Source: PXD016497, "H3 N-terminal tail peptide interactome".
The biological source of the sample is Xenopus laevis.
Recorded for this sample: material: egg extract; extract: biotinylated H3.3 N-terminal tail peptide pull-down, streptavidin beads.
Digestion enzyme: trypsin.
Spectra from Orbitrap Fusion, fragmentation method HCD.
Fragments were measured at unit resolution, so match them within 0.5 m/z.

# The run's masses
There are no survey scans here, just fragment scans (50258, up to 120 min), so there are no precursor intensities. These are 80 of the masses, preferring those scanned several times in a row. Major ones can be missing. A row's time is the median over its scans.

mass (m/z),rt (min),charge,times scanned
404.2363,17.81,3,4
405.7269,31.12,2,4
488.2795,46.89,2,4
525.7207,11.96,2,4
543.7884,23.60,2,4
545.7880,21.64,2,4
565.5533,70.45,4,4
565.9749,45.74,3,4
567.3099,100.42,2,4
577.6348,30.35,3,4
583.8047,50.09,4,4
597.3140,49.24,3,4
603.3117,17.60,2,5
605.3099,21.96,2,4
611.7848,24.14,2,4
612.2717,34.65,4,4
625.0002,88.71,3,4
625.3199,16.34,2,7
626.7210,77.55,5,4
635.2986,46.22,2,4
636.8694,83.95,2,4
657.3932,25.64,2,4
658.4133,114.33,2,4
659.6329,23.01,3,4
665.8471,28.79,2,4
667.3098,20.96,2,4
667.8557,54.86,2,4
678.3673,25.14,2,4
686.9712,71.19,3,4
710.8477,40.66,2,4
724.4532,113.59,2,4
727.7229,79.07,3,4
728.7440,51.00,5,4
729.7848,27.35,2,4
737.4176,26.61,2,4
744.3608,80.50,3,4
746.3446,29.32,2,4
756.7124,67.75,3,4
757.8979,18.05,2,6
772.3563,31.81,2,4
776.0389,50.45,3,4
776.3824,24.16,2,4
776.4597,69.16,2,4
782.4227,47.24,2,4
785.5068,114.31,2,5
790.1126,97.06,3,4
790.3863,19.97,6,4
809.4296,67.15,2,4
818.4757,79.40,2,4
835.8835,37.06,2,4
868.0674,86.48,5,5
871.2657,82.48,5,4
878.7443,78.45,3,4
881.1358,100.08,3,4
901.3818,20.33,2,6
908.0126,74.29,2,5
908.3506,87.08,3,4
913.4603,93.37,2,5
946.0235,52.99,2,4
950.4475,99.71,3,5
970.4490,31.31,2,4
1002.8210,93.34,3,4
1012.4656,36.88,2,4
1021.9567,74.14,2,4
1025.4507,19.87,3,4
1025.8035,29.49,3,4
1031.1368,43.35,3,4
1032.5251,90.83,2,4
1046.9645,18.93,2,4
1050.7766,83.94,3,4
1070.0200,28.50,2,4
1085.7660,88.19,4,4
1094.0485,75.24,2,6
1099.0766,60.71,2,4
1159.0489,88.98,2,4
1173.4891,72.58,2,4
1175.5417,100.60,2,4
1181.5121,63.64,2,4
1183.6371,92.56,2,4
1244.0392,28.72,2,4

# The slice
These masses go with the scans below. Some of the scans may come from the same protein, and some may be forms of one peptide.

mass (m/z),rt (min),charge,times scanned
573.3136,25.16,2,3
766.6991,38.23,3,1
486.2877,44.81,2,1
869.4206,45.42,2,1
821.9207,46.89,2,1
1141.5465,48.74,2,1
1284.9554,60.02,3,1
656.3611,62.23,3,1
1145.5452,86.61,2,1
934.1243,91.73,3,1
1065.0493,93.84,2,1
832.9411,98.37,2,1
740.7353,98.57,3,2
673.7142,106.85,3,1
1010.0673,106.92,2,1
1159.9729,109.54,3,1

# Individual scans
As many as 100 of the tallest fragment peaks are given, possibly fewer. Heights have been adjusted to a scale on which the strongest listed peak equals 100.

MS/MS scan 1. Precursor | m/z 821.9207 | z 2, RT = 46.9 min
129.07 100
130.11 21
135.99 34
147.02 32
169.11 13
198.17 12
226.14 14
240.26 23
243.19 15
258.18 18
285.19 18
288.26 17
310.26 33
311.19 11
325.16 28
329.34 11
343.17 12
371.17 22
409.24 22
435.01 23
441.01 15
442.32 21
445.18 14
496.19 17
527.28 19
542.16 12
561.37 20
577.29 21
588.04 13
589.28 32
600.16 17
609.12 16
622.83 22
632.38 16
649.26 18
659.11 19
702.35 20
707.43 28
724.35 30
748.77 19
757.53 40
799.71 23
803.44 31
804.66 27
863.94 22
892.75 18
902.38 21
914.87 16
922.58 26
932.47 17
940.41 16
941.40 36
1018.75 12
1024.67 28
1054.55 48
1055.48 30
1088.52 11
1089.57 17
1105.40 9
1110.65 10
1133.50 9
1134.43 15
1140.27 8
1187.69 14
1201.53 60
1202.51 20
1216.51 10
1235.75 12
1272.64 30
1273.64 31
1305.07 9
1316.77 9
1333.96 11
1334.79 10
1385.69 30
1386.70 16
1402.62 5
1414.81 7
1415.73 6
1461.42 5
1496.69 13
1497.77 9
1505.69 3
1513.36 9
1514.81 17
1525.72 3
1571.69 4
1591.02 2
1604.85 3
Top hit: KELAFLDDSNTVYK
Estimated confidence: confident
Fragment ions:
  129.07 y_1-H2O
  1201.53 y_10
  1054.55 y_9
  941.40 y_8
  135.99 immonium Y
  310.26 y_2
  147.02 y_1
  589.28 b_5
  1055.48 y_9 isotope
  1385.69 y_12
  1272.64 y_11
  371.17 b_3
  409.24 y_3
  442.32 b_4
  1202.51 y_10 isotope
  561.37 a_5
  702.35 b_6
  258.18 b_2
  1514.81 y_13
  932.47 b_8
  1386.70 y_12 isotope
  1496.69 b_13
  343.17 a_3
  1216.51 b_11-H2O
  1497.77 b_13 isotope
  1133.50 b_10

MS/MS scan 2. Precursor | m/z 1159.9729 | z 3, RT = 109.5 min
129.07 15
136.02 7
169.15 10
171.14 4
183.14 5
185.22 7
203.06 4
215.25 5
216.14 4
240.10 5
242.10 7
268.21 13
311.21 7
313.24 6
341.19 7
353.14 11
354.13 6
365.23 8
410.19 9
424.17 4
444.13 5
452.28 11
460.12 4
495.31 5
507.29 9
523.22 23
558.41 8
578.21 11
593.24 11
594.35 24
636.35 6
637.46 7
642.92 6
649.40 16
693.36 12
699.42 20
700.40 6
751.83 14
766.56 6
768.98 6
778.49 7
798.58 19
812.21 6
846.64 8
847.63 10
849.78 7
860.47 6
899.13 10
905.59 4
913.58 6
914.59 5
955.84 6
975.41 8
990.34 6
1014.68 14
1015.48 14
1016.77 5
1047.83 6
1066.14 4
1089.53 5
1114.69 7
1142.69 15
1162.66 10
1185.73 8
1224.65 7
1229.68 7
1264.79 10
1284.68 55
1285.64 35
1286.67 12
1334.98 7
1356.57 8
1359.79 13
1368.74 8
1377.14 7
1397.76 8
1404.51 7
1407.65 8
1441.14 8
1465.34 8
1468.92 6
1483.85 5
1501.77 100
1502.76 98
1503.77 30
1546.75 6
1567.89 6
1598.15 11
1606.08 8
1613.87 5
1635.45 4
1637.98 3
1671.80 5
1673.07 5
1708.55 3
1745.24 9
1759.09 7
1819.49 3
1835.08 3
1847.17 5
Top hit: AAPAPVAAPTPAVAVPSPAVAAVPSGVFTDVPISNIR
Estimated confidence: confident
Fragment ions:
  1501.77 y_14
  1502.76 y_14 isotope
  1284.68 b_15
  1285.64 b_15 isotope
  699.42 y_6
  798.58 y_7
  649.40 b_8
  1015.48 b_12
  751.83 y_14++
  1014.68 y_9
  578.21 b_7
  847.63 b_10
  507.29 b_6
  1185.73 b_14
  311.21 b_4
  1114.69 b_13
  913.58 y_8
  700.40 y_6 isotope
  1468.92 b_17
  1483.85 y_14-H2O
  1671.80 y_16
  914.59 y_8 isotope
  240.10 b_3

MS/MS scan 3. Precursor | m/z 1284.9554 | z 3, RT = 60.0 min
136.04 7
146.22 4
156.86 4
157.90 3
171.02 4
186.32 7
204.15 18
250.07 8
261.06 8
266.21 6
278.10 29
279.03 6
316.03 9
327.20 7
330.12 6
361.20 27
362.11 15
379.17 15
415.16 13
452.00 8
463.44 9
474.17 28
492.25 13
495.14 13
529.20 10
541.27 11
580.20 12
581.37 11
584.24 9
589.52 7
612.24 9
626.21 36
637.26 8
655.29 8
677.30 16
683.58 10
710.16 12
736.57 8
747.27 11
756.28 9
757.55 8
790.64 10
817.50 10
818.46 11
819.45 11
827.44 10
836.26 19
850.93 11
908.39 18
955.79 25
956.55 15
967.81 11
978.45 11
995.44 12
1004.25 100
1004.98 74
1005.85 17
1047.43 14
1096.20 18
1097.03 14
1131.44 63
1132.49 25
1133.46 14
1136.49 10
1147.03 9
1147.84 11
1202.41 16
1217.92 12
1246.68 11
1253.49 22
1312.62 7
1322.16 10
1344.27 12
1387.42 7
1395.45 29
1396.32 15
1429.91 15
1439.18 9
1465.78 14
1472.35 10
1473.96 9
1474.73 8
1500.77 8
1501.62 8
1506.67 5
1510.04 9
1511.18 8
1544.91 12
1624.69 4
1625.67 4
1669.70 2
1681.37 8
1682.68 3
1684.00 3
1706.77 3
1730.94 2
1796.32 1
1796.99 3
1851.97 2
Top hit: NYTLDSAAAASPSVAAATPSPPPQSAVQAPGSTYPNHMK
Estimated confidence: confident
Fragment ions:
  1004.25 y_19++
  1131.44 y_10
  626.21 y_5
  278.10 y_2 or b_2
  474.17 b_4-H2O
  361.20 b_3-H2O
  1132.49 y_10 isotope
  836.26 b_8
  1096.20 y_21++
  677.30 b_6-NH3
  1202.41 y_11
  379.17 b_3
  1047.43 y_20++ or b_11-H2O
  415.16 y_3
  492.25 b_4
  1217.92 y_24++
  1544.91 y_32++
  978.45 b_10
  747.27 b_7-H2O
  529.20 y_4
  1147.03 y_22++
  1439.18 b_31++
  1473.96 y_30++
  261.06 b_2-NH3 or y_2-NH3
  1500.77 y_14
  1501.62 y_14 isotope
  1681.37 y_35++
  250.07 a_2
  1312.62 y_12-H2O
  136.04 immonium Y

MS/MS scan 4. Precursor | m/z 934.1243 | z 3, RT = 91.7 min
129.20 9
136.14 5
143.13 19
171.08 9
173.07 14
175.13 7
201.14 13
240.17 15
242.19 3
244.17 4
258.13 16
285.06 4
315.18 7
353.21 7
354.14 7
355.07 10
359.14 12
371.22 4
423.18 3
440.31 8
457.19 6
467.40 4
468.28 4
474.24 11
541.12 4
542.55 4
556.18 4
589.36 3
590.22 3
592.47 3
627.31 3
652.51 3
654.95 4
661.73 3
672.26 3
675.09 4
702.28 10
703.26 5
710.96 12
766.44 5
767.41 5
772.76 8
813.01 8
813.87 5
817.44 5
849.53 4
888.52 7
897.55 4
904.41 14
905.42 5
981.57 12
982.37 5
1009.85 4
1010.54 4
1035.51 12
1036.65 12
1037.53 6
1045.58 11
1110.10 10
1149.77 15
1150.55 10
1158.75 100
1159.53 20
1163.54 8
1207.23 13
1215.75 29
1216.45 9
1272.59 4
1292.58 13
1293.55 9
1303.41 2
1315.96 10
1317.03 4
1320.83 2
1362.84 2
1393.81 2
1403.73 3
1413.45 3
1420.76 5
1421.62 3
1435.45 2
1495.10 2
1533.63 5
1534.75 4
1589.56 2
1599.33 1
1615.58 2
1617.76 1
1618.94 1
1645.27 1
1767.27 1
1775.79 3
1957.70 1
Top hit: GISLNPEQWNQLKEQMSDIDDAIR
Estimated confidence: confident
Fragment ions:
  1158.75 y_19++
  1215.75 y_20++
  143.13 a_2
  258.13 b_3
  240.17 b_3-H2O
  1149.77 y_19-H2O++
  904.41 y_8
  1292.58 y_11
  710.96 y_12++
  359.14 y_3
  981.57 y_16++
  1036.65 y_17-H2O++
  1035.51 y_9
  1045.58 y_17++
  474.24 y_4
  702.28 y_6
  1110.10 y_18++
  1315.96 y_22++
  1293.55 y_11 isotope
  171.08 b_2
  772.76 y_19+++
  1163.54 y_10
  353.21 b_4-H2O
  175.13 y_1
  888.52 y_15++
  1533.63 y_13
  905.42 y_8 isotope
  703.26 y_6 isotope
  817.44 y_7
  1420.76 y_12
  1534.75 y_13 isotope
  371.22 b_4
  1272.59 y_21++
  1775.79 y_15
  1421.62 y_12 isotope
  589.36 y_5

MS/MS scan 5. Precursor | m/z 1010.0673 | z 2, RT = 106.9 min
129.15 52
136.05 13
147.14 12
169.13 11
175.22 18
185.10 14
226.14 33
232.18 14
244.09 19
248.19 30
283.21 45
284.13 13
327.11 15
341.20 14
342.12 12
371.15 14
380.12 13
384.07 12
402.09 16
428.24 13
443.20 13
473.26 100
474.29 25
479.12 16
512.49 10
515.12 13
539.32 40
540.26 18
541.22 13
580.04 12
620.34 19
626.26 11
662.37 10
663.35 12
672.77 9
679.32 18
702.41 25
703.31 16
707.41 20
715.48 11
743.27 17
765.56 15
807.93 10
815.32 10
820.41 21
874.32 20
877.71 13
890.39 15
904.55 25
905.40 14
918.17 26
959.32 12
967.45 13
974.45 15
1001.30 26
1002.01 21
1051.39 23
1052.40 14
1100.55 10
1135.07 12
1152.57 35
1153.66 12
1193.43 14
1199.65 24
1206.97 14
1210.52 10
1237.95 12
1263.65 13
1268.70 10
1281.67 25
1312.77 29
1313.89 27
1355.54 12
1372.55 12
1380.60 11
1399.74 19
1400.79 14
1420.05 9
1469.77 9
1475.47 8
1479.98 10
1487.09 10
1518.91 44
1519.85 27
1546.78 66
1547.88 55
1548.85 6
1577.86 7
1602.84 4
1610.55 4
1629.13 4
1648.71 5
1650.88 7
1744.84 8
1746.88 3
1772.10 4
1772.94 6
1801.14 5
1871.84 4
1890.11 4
Top hit: ALGAEVLERLFLSFPQTK
Estimated confidence: confident
Fragment ions:
  473.26 y_4
  1546.78 b_14
  1547.88 b_14 isotope
  129.15 y_1-H2O
  248.19 y_2
  1312.77 b_12
  1313.89 b_12 isotope
  918.17 y_16++
  1001.30 precursor-H2O++
  474.29 y_4 isotope
  1199.65 b_11
  820.41 y_7
  707.41 y_6
  1399.74 b_13
  620.34 y_5
  974.45 y_17++
  1400.79 b_13 isotope
  185.10 b_2
  967.45 y_8
  147.14 y_1
  1577.86 y_13
  1772.10 b_16

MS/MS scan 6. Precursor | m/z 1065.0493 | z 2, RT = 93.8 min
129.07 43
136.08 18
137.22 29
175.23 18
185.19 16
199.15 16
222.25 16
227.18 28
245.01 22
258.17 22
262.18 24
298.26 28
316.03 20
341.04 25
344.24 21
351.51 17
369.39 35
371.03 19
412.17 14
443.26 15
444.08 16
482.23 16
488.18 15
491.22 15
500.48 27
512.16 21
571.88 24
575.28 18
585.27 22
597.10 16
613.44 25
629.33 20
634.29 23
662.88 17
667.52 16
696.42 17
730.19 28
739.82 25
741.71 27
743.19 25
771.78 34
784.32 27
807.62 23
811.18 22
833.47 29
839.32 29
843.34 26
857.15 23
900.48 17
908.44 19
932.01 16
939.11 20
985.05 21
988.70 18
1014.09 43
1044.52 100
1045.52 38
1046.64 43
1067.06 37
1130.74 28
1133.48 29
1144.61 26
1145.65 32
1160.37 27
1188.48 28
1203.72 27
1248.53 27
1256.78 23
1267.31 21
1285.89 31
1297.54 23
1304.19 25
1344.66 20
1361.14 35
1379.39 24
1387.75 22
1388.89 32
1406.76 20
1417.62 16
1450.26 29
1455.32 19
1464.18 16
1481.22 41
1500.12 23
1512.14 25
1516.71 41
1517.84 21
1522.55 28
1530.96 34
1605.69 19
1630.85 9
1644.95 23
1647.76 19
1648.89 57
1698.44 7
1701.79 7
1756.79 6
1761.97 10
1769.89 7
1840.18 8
Top hit: LLAALMEDEVGSGENLLGAAR
Estimated confidence: confident
Fragment ions:
  1044.52 y_11
  1516.71 y_15
  1045.52 y_11 isotope
  369.39 b_4
  839.32 b_8-H2O
  298.26 b_3
  227.18 b_2
  843.34 y_8
  613.44 b_6
  1387.75 y_14
  585.27 a_6
  1517.84 y_15 isotope
  1647.76 y_16
  175.23 y_1
  696.42 y_7-H2O
  900.48 y_9
  199.15 a_2
  482.23 b_5
  1630.85 y_16-NH3

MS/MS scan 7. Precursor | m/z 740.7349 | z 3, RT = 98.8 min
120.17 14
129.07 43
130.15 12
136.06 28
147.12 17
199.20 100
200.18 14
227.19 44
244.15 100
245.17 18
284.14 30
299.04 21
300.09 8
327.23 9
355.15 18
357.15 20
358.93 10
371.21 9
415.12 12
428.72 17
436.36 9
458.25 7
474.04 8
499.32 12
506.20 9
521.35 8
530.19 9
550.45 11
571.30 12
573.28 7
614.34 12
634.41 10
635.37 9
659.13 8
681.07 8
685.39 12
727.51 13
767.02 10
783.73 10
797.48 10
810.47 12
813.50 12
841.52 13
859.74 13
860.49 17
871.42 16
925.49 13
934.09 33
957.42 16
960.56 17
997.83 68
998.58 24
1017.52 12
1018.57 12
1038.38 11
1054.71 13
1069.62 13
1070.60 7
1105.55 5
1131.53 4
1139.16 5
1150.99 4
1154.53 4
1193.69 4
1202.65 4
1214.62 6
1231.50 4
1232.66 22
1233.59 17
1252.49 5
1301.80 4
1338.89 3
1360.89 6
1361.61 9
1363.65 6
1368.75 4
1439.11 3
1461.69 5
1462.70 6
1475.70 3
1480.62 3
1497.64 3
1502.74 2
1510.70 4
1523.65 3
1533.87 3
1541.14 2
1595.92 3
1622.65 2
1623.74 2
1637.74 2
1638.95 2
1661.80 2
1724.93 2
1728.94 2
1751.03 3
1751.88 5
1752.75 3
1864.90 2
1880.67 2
Top hit: LLGAFGEATKYLDNLDAALPK
Estimated confidence: confident
Fragment ions:
  244.15 y_2
  199.20 a_2
  997.83 y_19++
  227.19 b_2
  129.07 y_1-H2O
  284.14 b_3
  136.06 immonium Y
  1232.66 y_11
  357.15 y_3
  355.15 b_4
  860.49 b_9
  147.12 y_1
  1233.59 y_11 isotope
  120.17 immonium F
  727.51 y_7
  1069.62 y_10
  841.52 y_8
  499.32 y_5
  614.34 y_6
  767.02 y_14++
  327.23 a_4
  681.07 y_12++
  1070.60 y_10 isotope
  1360.89 y_12
  1214.62 y_11-H2O
  1461.69 y_13
  1475.70 b_14-H2O
  1661.80 y_15

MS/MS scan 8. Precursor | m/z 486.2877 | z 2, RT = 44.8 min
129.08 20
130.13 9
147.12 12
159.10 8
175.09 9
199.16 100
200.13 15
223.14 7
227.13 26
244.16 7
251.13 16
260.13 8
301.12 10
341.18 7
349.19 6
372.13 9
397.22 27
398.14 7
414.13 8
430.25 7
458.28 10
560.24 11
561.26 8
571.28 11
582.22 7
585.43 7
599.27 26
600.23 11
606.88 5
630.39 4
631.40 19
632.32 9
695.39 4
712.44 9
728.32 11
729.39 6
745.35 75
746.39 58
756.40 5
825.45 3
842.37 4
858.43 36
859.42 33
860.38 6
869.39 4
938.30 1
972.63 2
Top hit: ILNAYHLK
Estimated confidence: confident
Fragment ions:
  199.16 a_2
  745.35 y_6
  858.43 y_7
  397.22 y_3
  227.13 b_2
  129.08 y_1-H2O
  631.40 y_5
  147.12 y_1
  728.32 y_6-NH3
  560.24 y_4
  712.44 b_6
  632.32 y_5 isotope
  260.13 y_2
  398.14 y_3 isotope
  341.18 b_3
  729.39 y_6-NH3 isotope
  695.39 b_6-NH3
  825.45 b_7

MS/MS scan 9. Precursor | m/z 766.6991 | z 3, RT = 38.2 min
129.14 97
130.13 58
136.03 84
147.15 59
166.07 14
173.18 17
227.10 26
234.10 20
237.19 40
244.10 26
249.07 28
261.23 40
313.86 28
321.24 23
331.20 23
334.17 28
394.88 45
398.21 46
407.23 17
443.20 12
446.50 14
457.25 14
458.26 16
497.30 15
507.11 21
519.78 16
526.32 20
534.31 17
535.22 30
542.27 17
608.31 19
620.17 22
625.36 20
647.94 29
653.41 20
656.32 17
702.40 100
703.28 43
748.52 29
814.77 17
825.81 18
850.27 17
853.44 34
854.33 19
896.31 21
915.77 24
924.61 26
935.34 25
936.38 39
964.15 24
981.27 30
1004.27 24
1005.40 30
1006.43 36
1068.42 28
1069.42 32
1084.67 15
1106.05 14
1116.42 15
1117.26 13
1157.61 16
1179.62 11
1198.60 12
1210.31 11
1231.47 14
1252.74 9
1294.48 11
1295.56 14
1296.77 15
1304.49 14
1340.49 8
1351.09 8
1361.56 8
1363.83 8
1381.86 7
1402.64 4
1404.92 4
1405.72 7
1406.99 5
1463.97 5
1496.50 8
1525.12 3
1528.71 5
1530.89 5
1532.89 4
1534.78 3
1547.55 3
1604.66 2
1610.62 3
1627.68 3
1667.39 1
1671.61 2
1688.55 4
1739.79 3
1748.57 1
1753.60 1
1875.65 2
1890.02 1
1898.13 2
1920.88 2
Top hit: ISFGHIDM(ox)SPESQDLQVHGGK
Estimated confidence: confident
Fragment ions:
  129.14 y_1-H2O
  147.15 y_1
  398.21 y_4
  261.23 y_3
  853.44 y_8
  535.22 y_10++
  981.27 y_9
  647.94 y_12++
  1068.42 y_10
  249.07 y_5++
  244.10 y_3-NH3
  1004.27 b_9
  625.36 y_6
  854.33 y_8 isotope
  608.31 y_6-NH3
  542.27 b_5
  173.18 a_2
  497.30 y_5
  1179.62 y_11-H2O
  1294.48 y_12
  1381.86 y_13
  1528.71 y_14
  1739.79 y_16-NH3

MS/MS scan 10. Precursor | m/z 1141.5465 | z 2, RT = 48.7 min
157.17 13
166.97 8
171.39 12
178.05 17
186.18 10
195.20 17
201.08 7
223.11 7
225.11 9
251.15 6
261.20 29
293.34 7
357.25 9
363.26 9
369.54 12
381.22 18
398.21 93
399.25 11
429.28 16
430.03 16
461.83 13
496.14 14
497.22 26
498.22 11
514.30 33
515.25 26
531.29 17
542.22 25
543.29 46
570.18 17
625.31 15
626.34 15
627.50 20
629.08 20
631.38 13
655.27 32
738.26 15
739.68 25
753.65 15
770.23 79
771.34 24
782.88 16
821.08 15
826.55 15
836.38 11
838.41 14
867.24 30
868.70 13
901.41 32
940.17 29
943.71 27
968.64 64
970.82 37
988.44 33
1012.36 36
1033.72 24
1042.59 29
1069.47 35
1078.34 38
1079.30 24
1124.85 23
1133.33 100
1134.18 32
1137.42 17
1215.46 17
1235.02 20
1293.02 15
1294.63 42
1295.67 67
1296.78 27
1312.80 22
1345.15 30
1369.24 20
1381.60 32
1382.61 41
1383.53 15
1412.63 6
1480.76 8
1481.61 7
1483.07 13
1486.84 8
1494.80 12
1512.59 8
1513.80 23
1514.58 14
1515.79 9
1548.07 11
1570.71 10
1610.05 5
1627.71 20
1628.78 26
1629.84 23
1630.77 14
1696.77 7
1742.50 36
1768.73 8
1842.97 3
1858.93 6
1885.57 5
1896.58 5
Relative to scan 9, the neutral mass is about 16.00 Da lighter. The peaks in common include that scan's b_5, y_3, y_4, y_5, y_6, y_12 and y_13. Shifted by that mass: scan 9's b_9 to 988.44, y_14 to 1512.59.
Top hit: ISFGHIDMSPESQDLQVHGGK
Estimated confidence: confident
Fragment ions:
  398.21 y_4
  770.23 b_7
  543.29 b_10++
  1294.63 y_12
  514.30 a_5
  988.44 b_9
  655.27 b_6
  1381.60 y_13
  901.41 b_8
  261.20 y_3
  497.22 y_5
  542.22 b_5
  771.34 b_7 isotope
  1627.71 y_15
  381.22 y_4-NH3
  625.31 y_6
  836.38 y_8-NH3
  498.22 y_5 isotope
  399.25 y_4 isotope
  186.18 y_2-H2O
  1512.59 y_14
  1768.73 b_16-NH3
  201.08 b_2
  1412.63 b_13-NH3

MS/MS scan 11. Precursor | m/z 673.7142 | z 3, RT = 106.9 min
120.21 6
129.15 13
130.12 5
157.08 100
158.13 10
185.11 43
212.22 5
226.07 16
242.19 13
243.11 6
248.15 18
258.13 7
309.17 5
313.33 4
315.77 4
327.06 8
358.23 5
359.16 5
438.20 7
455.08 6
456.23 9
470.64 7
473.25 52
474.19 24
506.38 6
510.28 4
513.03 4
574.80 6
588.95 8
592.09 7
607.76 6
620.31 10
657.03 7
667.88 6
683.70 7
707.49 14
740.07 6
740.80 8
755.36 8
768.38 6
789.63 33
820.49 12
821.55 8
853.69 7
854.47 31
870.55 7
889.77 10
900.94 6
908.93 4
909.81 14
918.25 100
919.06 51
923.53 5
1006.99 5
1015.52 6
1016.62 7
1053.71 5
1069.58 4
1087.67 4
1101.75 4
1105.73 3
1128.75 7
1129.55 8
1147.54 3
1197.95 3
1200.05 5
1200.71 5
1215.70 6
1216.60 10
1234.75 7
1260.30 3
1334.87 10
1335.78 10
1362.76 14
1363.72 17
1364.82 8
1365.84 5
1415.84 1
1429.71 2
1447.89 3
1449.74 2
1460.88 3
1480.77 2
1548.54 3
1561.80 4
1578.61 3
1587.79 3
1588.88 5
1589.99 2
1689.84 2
Same neutral mass as scan 5, in a different charge state and at about the same time. Recurring here: scan 5's b_2, y_2, y_4, y_5, y_6, y_7 and y_16++.
Top hit: ALGAEVLERLFLSFPQTK
Estimated confidence: confident
Fragment ions:
  157.08 a_2
  918.25 y_16++
  473.25 y_4
  185.11 b_2
  789.63 y_13++
  854.47 y_14++
  248.15 y_2
  707.49 y_6
  129.15 y_1-H2O
  242.19 b_3
  820.49 y_7
  620.31 y_5
  889.77 y_15++
  456.23 y_4-NH3 or y_11+++
  755.36 a_8
  821.55 y_7 isotope
  657.03 b_12++
  740.07 y_12++
  120.21 immonium F
  359.16 y_3-NH3
  358.23 y_3-H2O
  313.33 b_4

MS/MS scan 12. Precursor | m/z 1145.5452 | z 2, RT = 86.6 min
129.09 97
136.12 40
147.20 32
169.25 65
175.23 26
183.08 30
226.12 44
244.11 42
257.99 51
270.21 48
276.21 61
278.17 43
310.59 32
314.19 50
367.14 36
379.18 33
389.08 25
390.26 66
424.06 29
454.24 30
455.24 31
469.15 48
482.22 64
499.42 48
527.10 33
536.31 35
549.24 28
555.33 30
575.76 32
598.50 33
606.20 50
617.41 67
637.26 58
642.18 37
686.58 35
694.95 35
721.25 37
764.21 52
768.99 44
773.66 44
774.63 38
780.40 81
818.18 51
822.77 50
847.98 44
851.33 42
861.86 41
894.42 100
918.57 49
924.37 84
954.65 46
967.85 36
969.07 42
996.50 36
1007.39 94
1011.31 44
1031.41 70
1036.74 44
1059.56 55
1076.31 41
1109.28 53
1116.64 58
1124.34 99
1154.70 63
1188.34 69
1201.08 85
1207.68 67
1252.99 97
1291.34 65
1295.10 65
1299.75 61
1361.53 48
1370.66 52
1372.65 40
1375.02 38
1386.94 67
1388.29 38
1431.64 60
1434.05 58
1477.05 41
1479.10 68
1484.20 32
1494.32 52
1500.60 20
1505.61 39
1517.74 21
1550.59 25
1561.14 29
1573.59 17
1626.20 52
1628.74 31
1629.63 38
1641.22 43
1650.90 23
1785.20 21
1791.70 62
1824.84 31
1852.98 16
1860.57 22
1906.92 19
Top hit: IGITNYEEYSLIQETMEEK
Estimated confidence: probable
Fragment ions:
  894.42 y_7
  129.09 y_1-H2O
  1007.39 y_8
  1207.68 y_10
  1791.70 y_14
  276.21 y_2
  637.26 y_5
  1370.66 y_11
  499.42 b_5
  136.12 immonium Y
  1629.63 y_13 isotope
  536.31 y_4
  147.20 y_1
  1628.74 y_13

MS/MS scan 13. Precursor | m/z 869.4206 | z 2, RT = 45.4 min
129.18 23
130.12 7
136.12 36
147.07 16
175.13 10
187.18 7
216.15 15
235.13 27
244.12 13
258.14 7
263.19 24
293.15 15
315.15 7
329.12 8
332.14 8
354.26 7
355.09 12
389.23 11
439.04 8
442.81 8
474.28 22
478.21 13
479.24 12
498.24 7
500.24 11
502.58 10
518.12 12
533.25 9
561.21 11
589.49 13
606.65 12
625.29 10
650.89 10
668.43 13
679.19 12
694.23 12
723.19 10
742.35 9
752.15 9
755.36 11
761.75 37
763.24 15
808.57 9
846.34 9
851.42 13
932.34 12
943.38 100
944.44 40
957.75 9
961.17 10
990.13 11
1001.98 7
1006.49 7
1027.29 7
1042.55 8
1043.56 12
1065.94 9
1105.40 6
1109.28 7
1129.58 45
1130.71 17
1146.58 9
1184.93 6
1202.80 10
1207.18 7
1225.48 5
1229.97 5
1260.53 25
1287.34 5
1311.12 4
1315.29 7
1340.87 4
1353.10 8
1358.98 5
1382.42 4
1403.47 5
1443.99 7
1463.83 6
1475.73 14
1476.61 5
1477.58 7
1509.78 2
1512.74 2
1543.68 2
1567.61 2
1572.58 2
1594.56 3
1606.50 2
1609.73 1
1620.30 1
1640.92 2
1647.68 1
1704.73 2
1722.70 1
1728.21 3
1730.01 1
Top hit: YVSQMSVPEQAELEK
Estimated confidence: confident
Fragment ions:
  943.38 y_8
  1129.58 y_10
  944.44 y_8 isotope
  235.13 a_2
  1260.53 y_11
  263.19 b_2
  129.18 y_1-H2O
  1130.71 y_10 isotope
  147.07 y_1
  1475.73 y_13
  668.43 a_6
  589.49 y_5
  478.21 b_4
  518.12 y_4
  679.19 b_6-NH3
  389.23 y_3
  500.24 y_4-H2O
  846.34 y_7
  1042.55 y_9
  332.14 b_3-H2O
  258.14 y_2-H2O
  1476.61 y_13 isotope

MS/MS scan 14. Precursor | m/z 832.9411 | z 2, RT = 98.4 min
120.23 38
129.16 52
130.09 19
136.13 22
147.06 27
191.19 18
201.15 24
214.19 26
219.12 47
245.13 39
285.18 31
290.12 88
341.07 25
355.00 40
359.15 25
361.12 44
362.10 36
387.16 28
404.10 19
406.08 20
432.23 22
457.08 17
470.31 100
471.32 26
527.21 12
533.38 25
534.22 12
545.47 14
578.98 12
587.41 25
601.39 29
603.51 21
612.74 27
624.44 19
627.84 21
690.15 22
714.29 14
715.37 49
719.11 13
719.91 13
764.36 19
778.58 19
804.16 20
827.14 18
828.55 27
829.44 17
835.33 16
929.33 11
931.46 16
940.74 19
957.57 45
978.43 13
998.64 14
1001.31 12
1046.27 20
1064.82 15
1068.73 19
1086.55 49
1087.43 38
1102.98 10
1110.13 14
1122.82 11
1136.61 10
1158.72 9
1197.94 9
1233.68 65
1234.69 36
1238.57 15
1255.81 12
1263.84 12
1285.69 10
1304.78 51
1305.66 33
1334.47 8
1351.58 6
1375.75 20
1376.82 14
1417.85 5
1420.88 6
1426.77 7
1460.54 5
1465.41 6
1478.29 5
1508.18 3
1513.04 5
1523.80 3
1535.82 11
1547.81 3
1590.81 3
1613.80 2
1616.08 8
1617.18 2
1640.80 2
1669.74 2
Top hit: AAFAAFEEINMPLLK
Estimated confidence: confident
Fragment ions:
  470.31 y_4
  290.12 b_3
  1233.68 y_10
  129.16 y_1-H2O
  1304.78 y_11
  715.37 y_6
  1086.55 y_9
  957.57 y_8
  361.12 b_4
  120.23 immonium F
  1087.43 y_9 isotope
  1234.69 y_10 isotope
  1305.66 y_11 isotope
  601.39 y_5
  828.55 y_7
  147.06 y_1
  471.32 y_4 isotope
  432.23 b_5
  1375.75 y_12
  829.44 y_7 isotope
  1376.82 y_12 isotope

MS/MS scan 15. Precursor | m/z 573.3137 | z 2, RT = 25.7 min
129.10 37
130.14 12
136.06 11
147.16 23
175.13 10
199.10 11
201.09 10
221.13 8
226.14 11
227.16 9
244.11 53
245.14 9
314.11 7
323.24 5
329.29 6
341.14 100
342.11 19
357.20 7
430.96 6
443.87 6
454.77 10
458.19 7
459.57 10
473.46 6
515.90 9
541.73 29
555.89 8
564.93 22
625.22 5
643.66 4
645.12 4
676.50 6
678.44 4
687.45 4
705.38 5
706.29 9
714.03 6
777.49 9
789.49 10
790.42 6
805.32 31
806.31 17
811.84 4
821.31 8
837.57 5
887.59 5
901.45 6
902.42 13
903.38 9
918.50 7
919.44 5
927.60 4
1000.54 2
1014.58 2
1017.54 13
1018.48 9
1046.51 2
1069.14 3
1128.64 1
Top hit: KDIDSFVPPK
Estimated confidence: confident
Fragment ions:
  341.14 y_3
  244.11 y_2 or b_2
  129.10 y_1-H2O
  805.32 b_7
  147.16 y_1
  806.31 b_7 isotope
  1017.54 y_9
  902.42 y_8 or b_8
  226.14 y_2-H2O or b_2-H2O
  789.49 y_7
  1018.48 y_9 isotope
  706.29 b_6
  357.20 b_3
  790.42 y_7 isotope
  323.24 y_3-H2O
  1000.54 y_9-NH3

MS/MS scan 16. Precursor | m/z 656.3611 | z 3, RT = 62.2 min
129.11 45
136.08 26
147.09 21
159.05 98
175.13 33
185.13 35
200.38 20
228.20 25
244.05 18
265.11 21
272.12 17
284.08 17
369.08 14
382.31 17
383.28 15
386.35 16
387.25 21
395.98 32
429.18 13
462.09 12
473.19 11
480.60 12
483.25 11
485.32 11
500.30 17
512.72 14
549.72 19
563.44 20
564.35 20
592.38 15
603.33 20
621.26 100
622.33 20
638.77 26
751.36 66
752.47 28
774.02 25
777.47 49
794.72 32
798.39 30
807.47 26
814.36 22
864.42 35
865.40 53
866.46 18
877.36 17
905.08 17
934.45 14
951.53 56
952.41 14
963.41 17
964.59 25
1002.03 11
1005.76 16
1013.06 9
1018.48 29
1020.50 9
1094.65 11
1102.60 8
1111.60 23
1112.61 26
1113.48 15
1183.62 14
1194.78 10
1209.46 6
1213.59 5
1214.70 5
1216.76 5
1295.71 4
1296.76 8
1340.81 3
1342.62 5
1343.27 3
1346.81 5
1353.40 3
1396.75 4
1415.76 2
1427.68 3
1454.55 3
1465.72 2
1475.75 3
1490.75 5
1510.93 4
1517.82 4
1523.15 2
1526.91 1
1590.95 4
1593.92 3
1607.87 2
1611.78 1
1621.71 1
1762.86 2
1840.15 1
Top hit: SAINAGGTLAFVNPGLTVHK
Estimated confidence: confident
Fragment ions:
  159.05 b_2
  751.36 y_7
  865.40 y_8
  129.11 y_1-H2O
  752.47 y_7 isotope
  964.59 y_9
  1111.60 y_10
  147.09 y_1
  866.46 y_8 isotope
  244.05 a_3
  284.08 y_2
  272.12 b_3
  905.08 y_18++
  386.35 b_4
  369.08 b_4-NH3
  429.18 b_10++ or a_5
  485.32 y_14+++
  1102.60 b_12
  1296.76 b_14-NH3
  1216.76 b_13
  1396.75 y_13
  1295.71 y_12
  1510.93 y_15
  1465.72 b_16-H2O

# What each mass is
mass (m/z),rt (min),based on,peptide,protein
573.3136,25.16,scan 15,KDIDSFVPPK,dlat.L
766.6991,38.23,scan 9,ISFGHIDM(ox)SPESQDLQVHGGK,MGC82602 protein (Q6GPU5)
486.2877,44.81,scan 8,ILNAYHLK,MGC82602 protein (Q6GPU5)
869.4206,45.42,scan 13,YVSQMSVPEQAELEK,pcm1
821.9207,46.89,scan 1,KELAFLDDSNTVYK,Prefoldin subunit 6 (A0A974C443)
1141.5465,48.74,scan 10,ISFGHIDMSPESQDLQVHGGK,MGC82602 protein (Q6GPU5)
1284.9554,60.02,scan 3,NYTLDSAAAASPSVAAATPSPPPQSAVQAPGSTYPNHMK,dlat.L
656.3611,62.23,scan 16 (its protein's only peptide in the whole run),SAINAGGTLAFVNPGLTVHK,gatad2a.S (rests on one peptide)
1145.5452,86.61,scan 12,IGITNYEEYSLIQETMEEK,Talin-2 isoform X1 (A0A8J1MTH5)
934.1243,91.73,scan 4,GISLNPEQWNQLKEQMSDIDDAIR,sub1.S
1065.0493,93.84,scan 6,LLAALMEDEVGSGENLLGAAR,Talin-2 isoform X1 (A0A8J1MTH5)
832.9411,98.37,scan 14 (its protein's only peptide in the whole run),AAFAAFEEINMPLLK,ccdc124-a (rests on one peptide)
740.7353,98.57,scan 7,LLGAFGEATKYLDNLDAALPK,MGC82602 protein (Q6GPU5)
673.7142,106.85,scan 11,ALGAEVLERLFLSFPQTK,MGC82602 protein (Q6GPU5)
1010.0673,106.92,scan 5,ALGAEVLERLFLSFPQTK,MGC82602 protein (Q6GPU5)
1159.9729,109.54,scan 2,AAPAPVAAPTPAVAVPSPAVAAVPSGVFTDVPISNIR,dlat.L

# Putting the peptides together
- Scans 2, 3 and 15: 3 peptides of Acetyltransferase component of pyruvate dehydrogenase complex (dlat.L, A0AUS4). These scans cover residues 159-197 and 363-409 of its 628 residues.
- Scans 5, 7, 8, 9, 10 and 11: 4 peptides of MGC82602 protein (MGC82602, Q6GPU5). These scans cover residues 24-83 and 86-93 of its 142 residues.
- Scans 6 and 12: 2 peptides of Talin-2 isoform X1 (LOC108712994, A0A8J1MTH5). These scans cover residues 183-201 and 659-679 of its 2629 residues.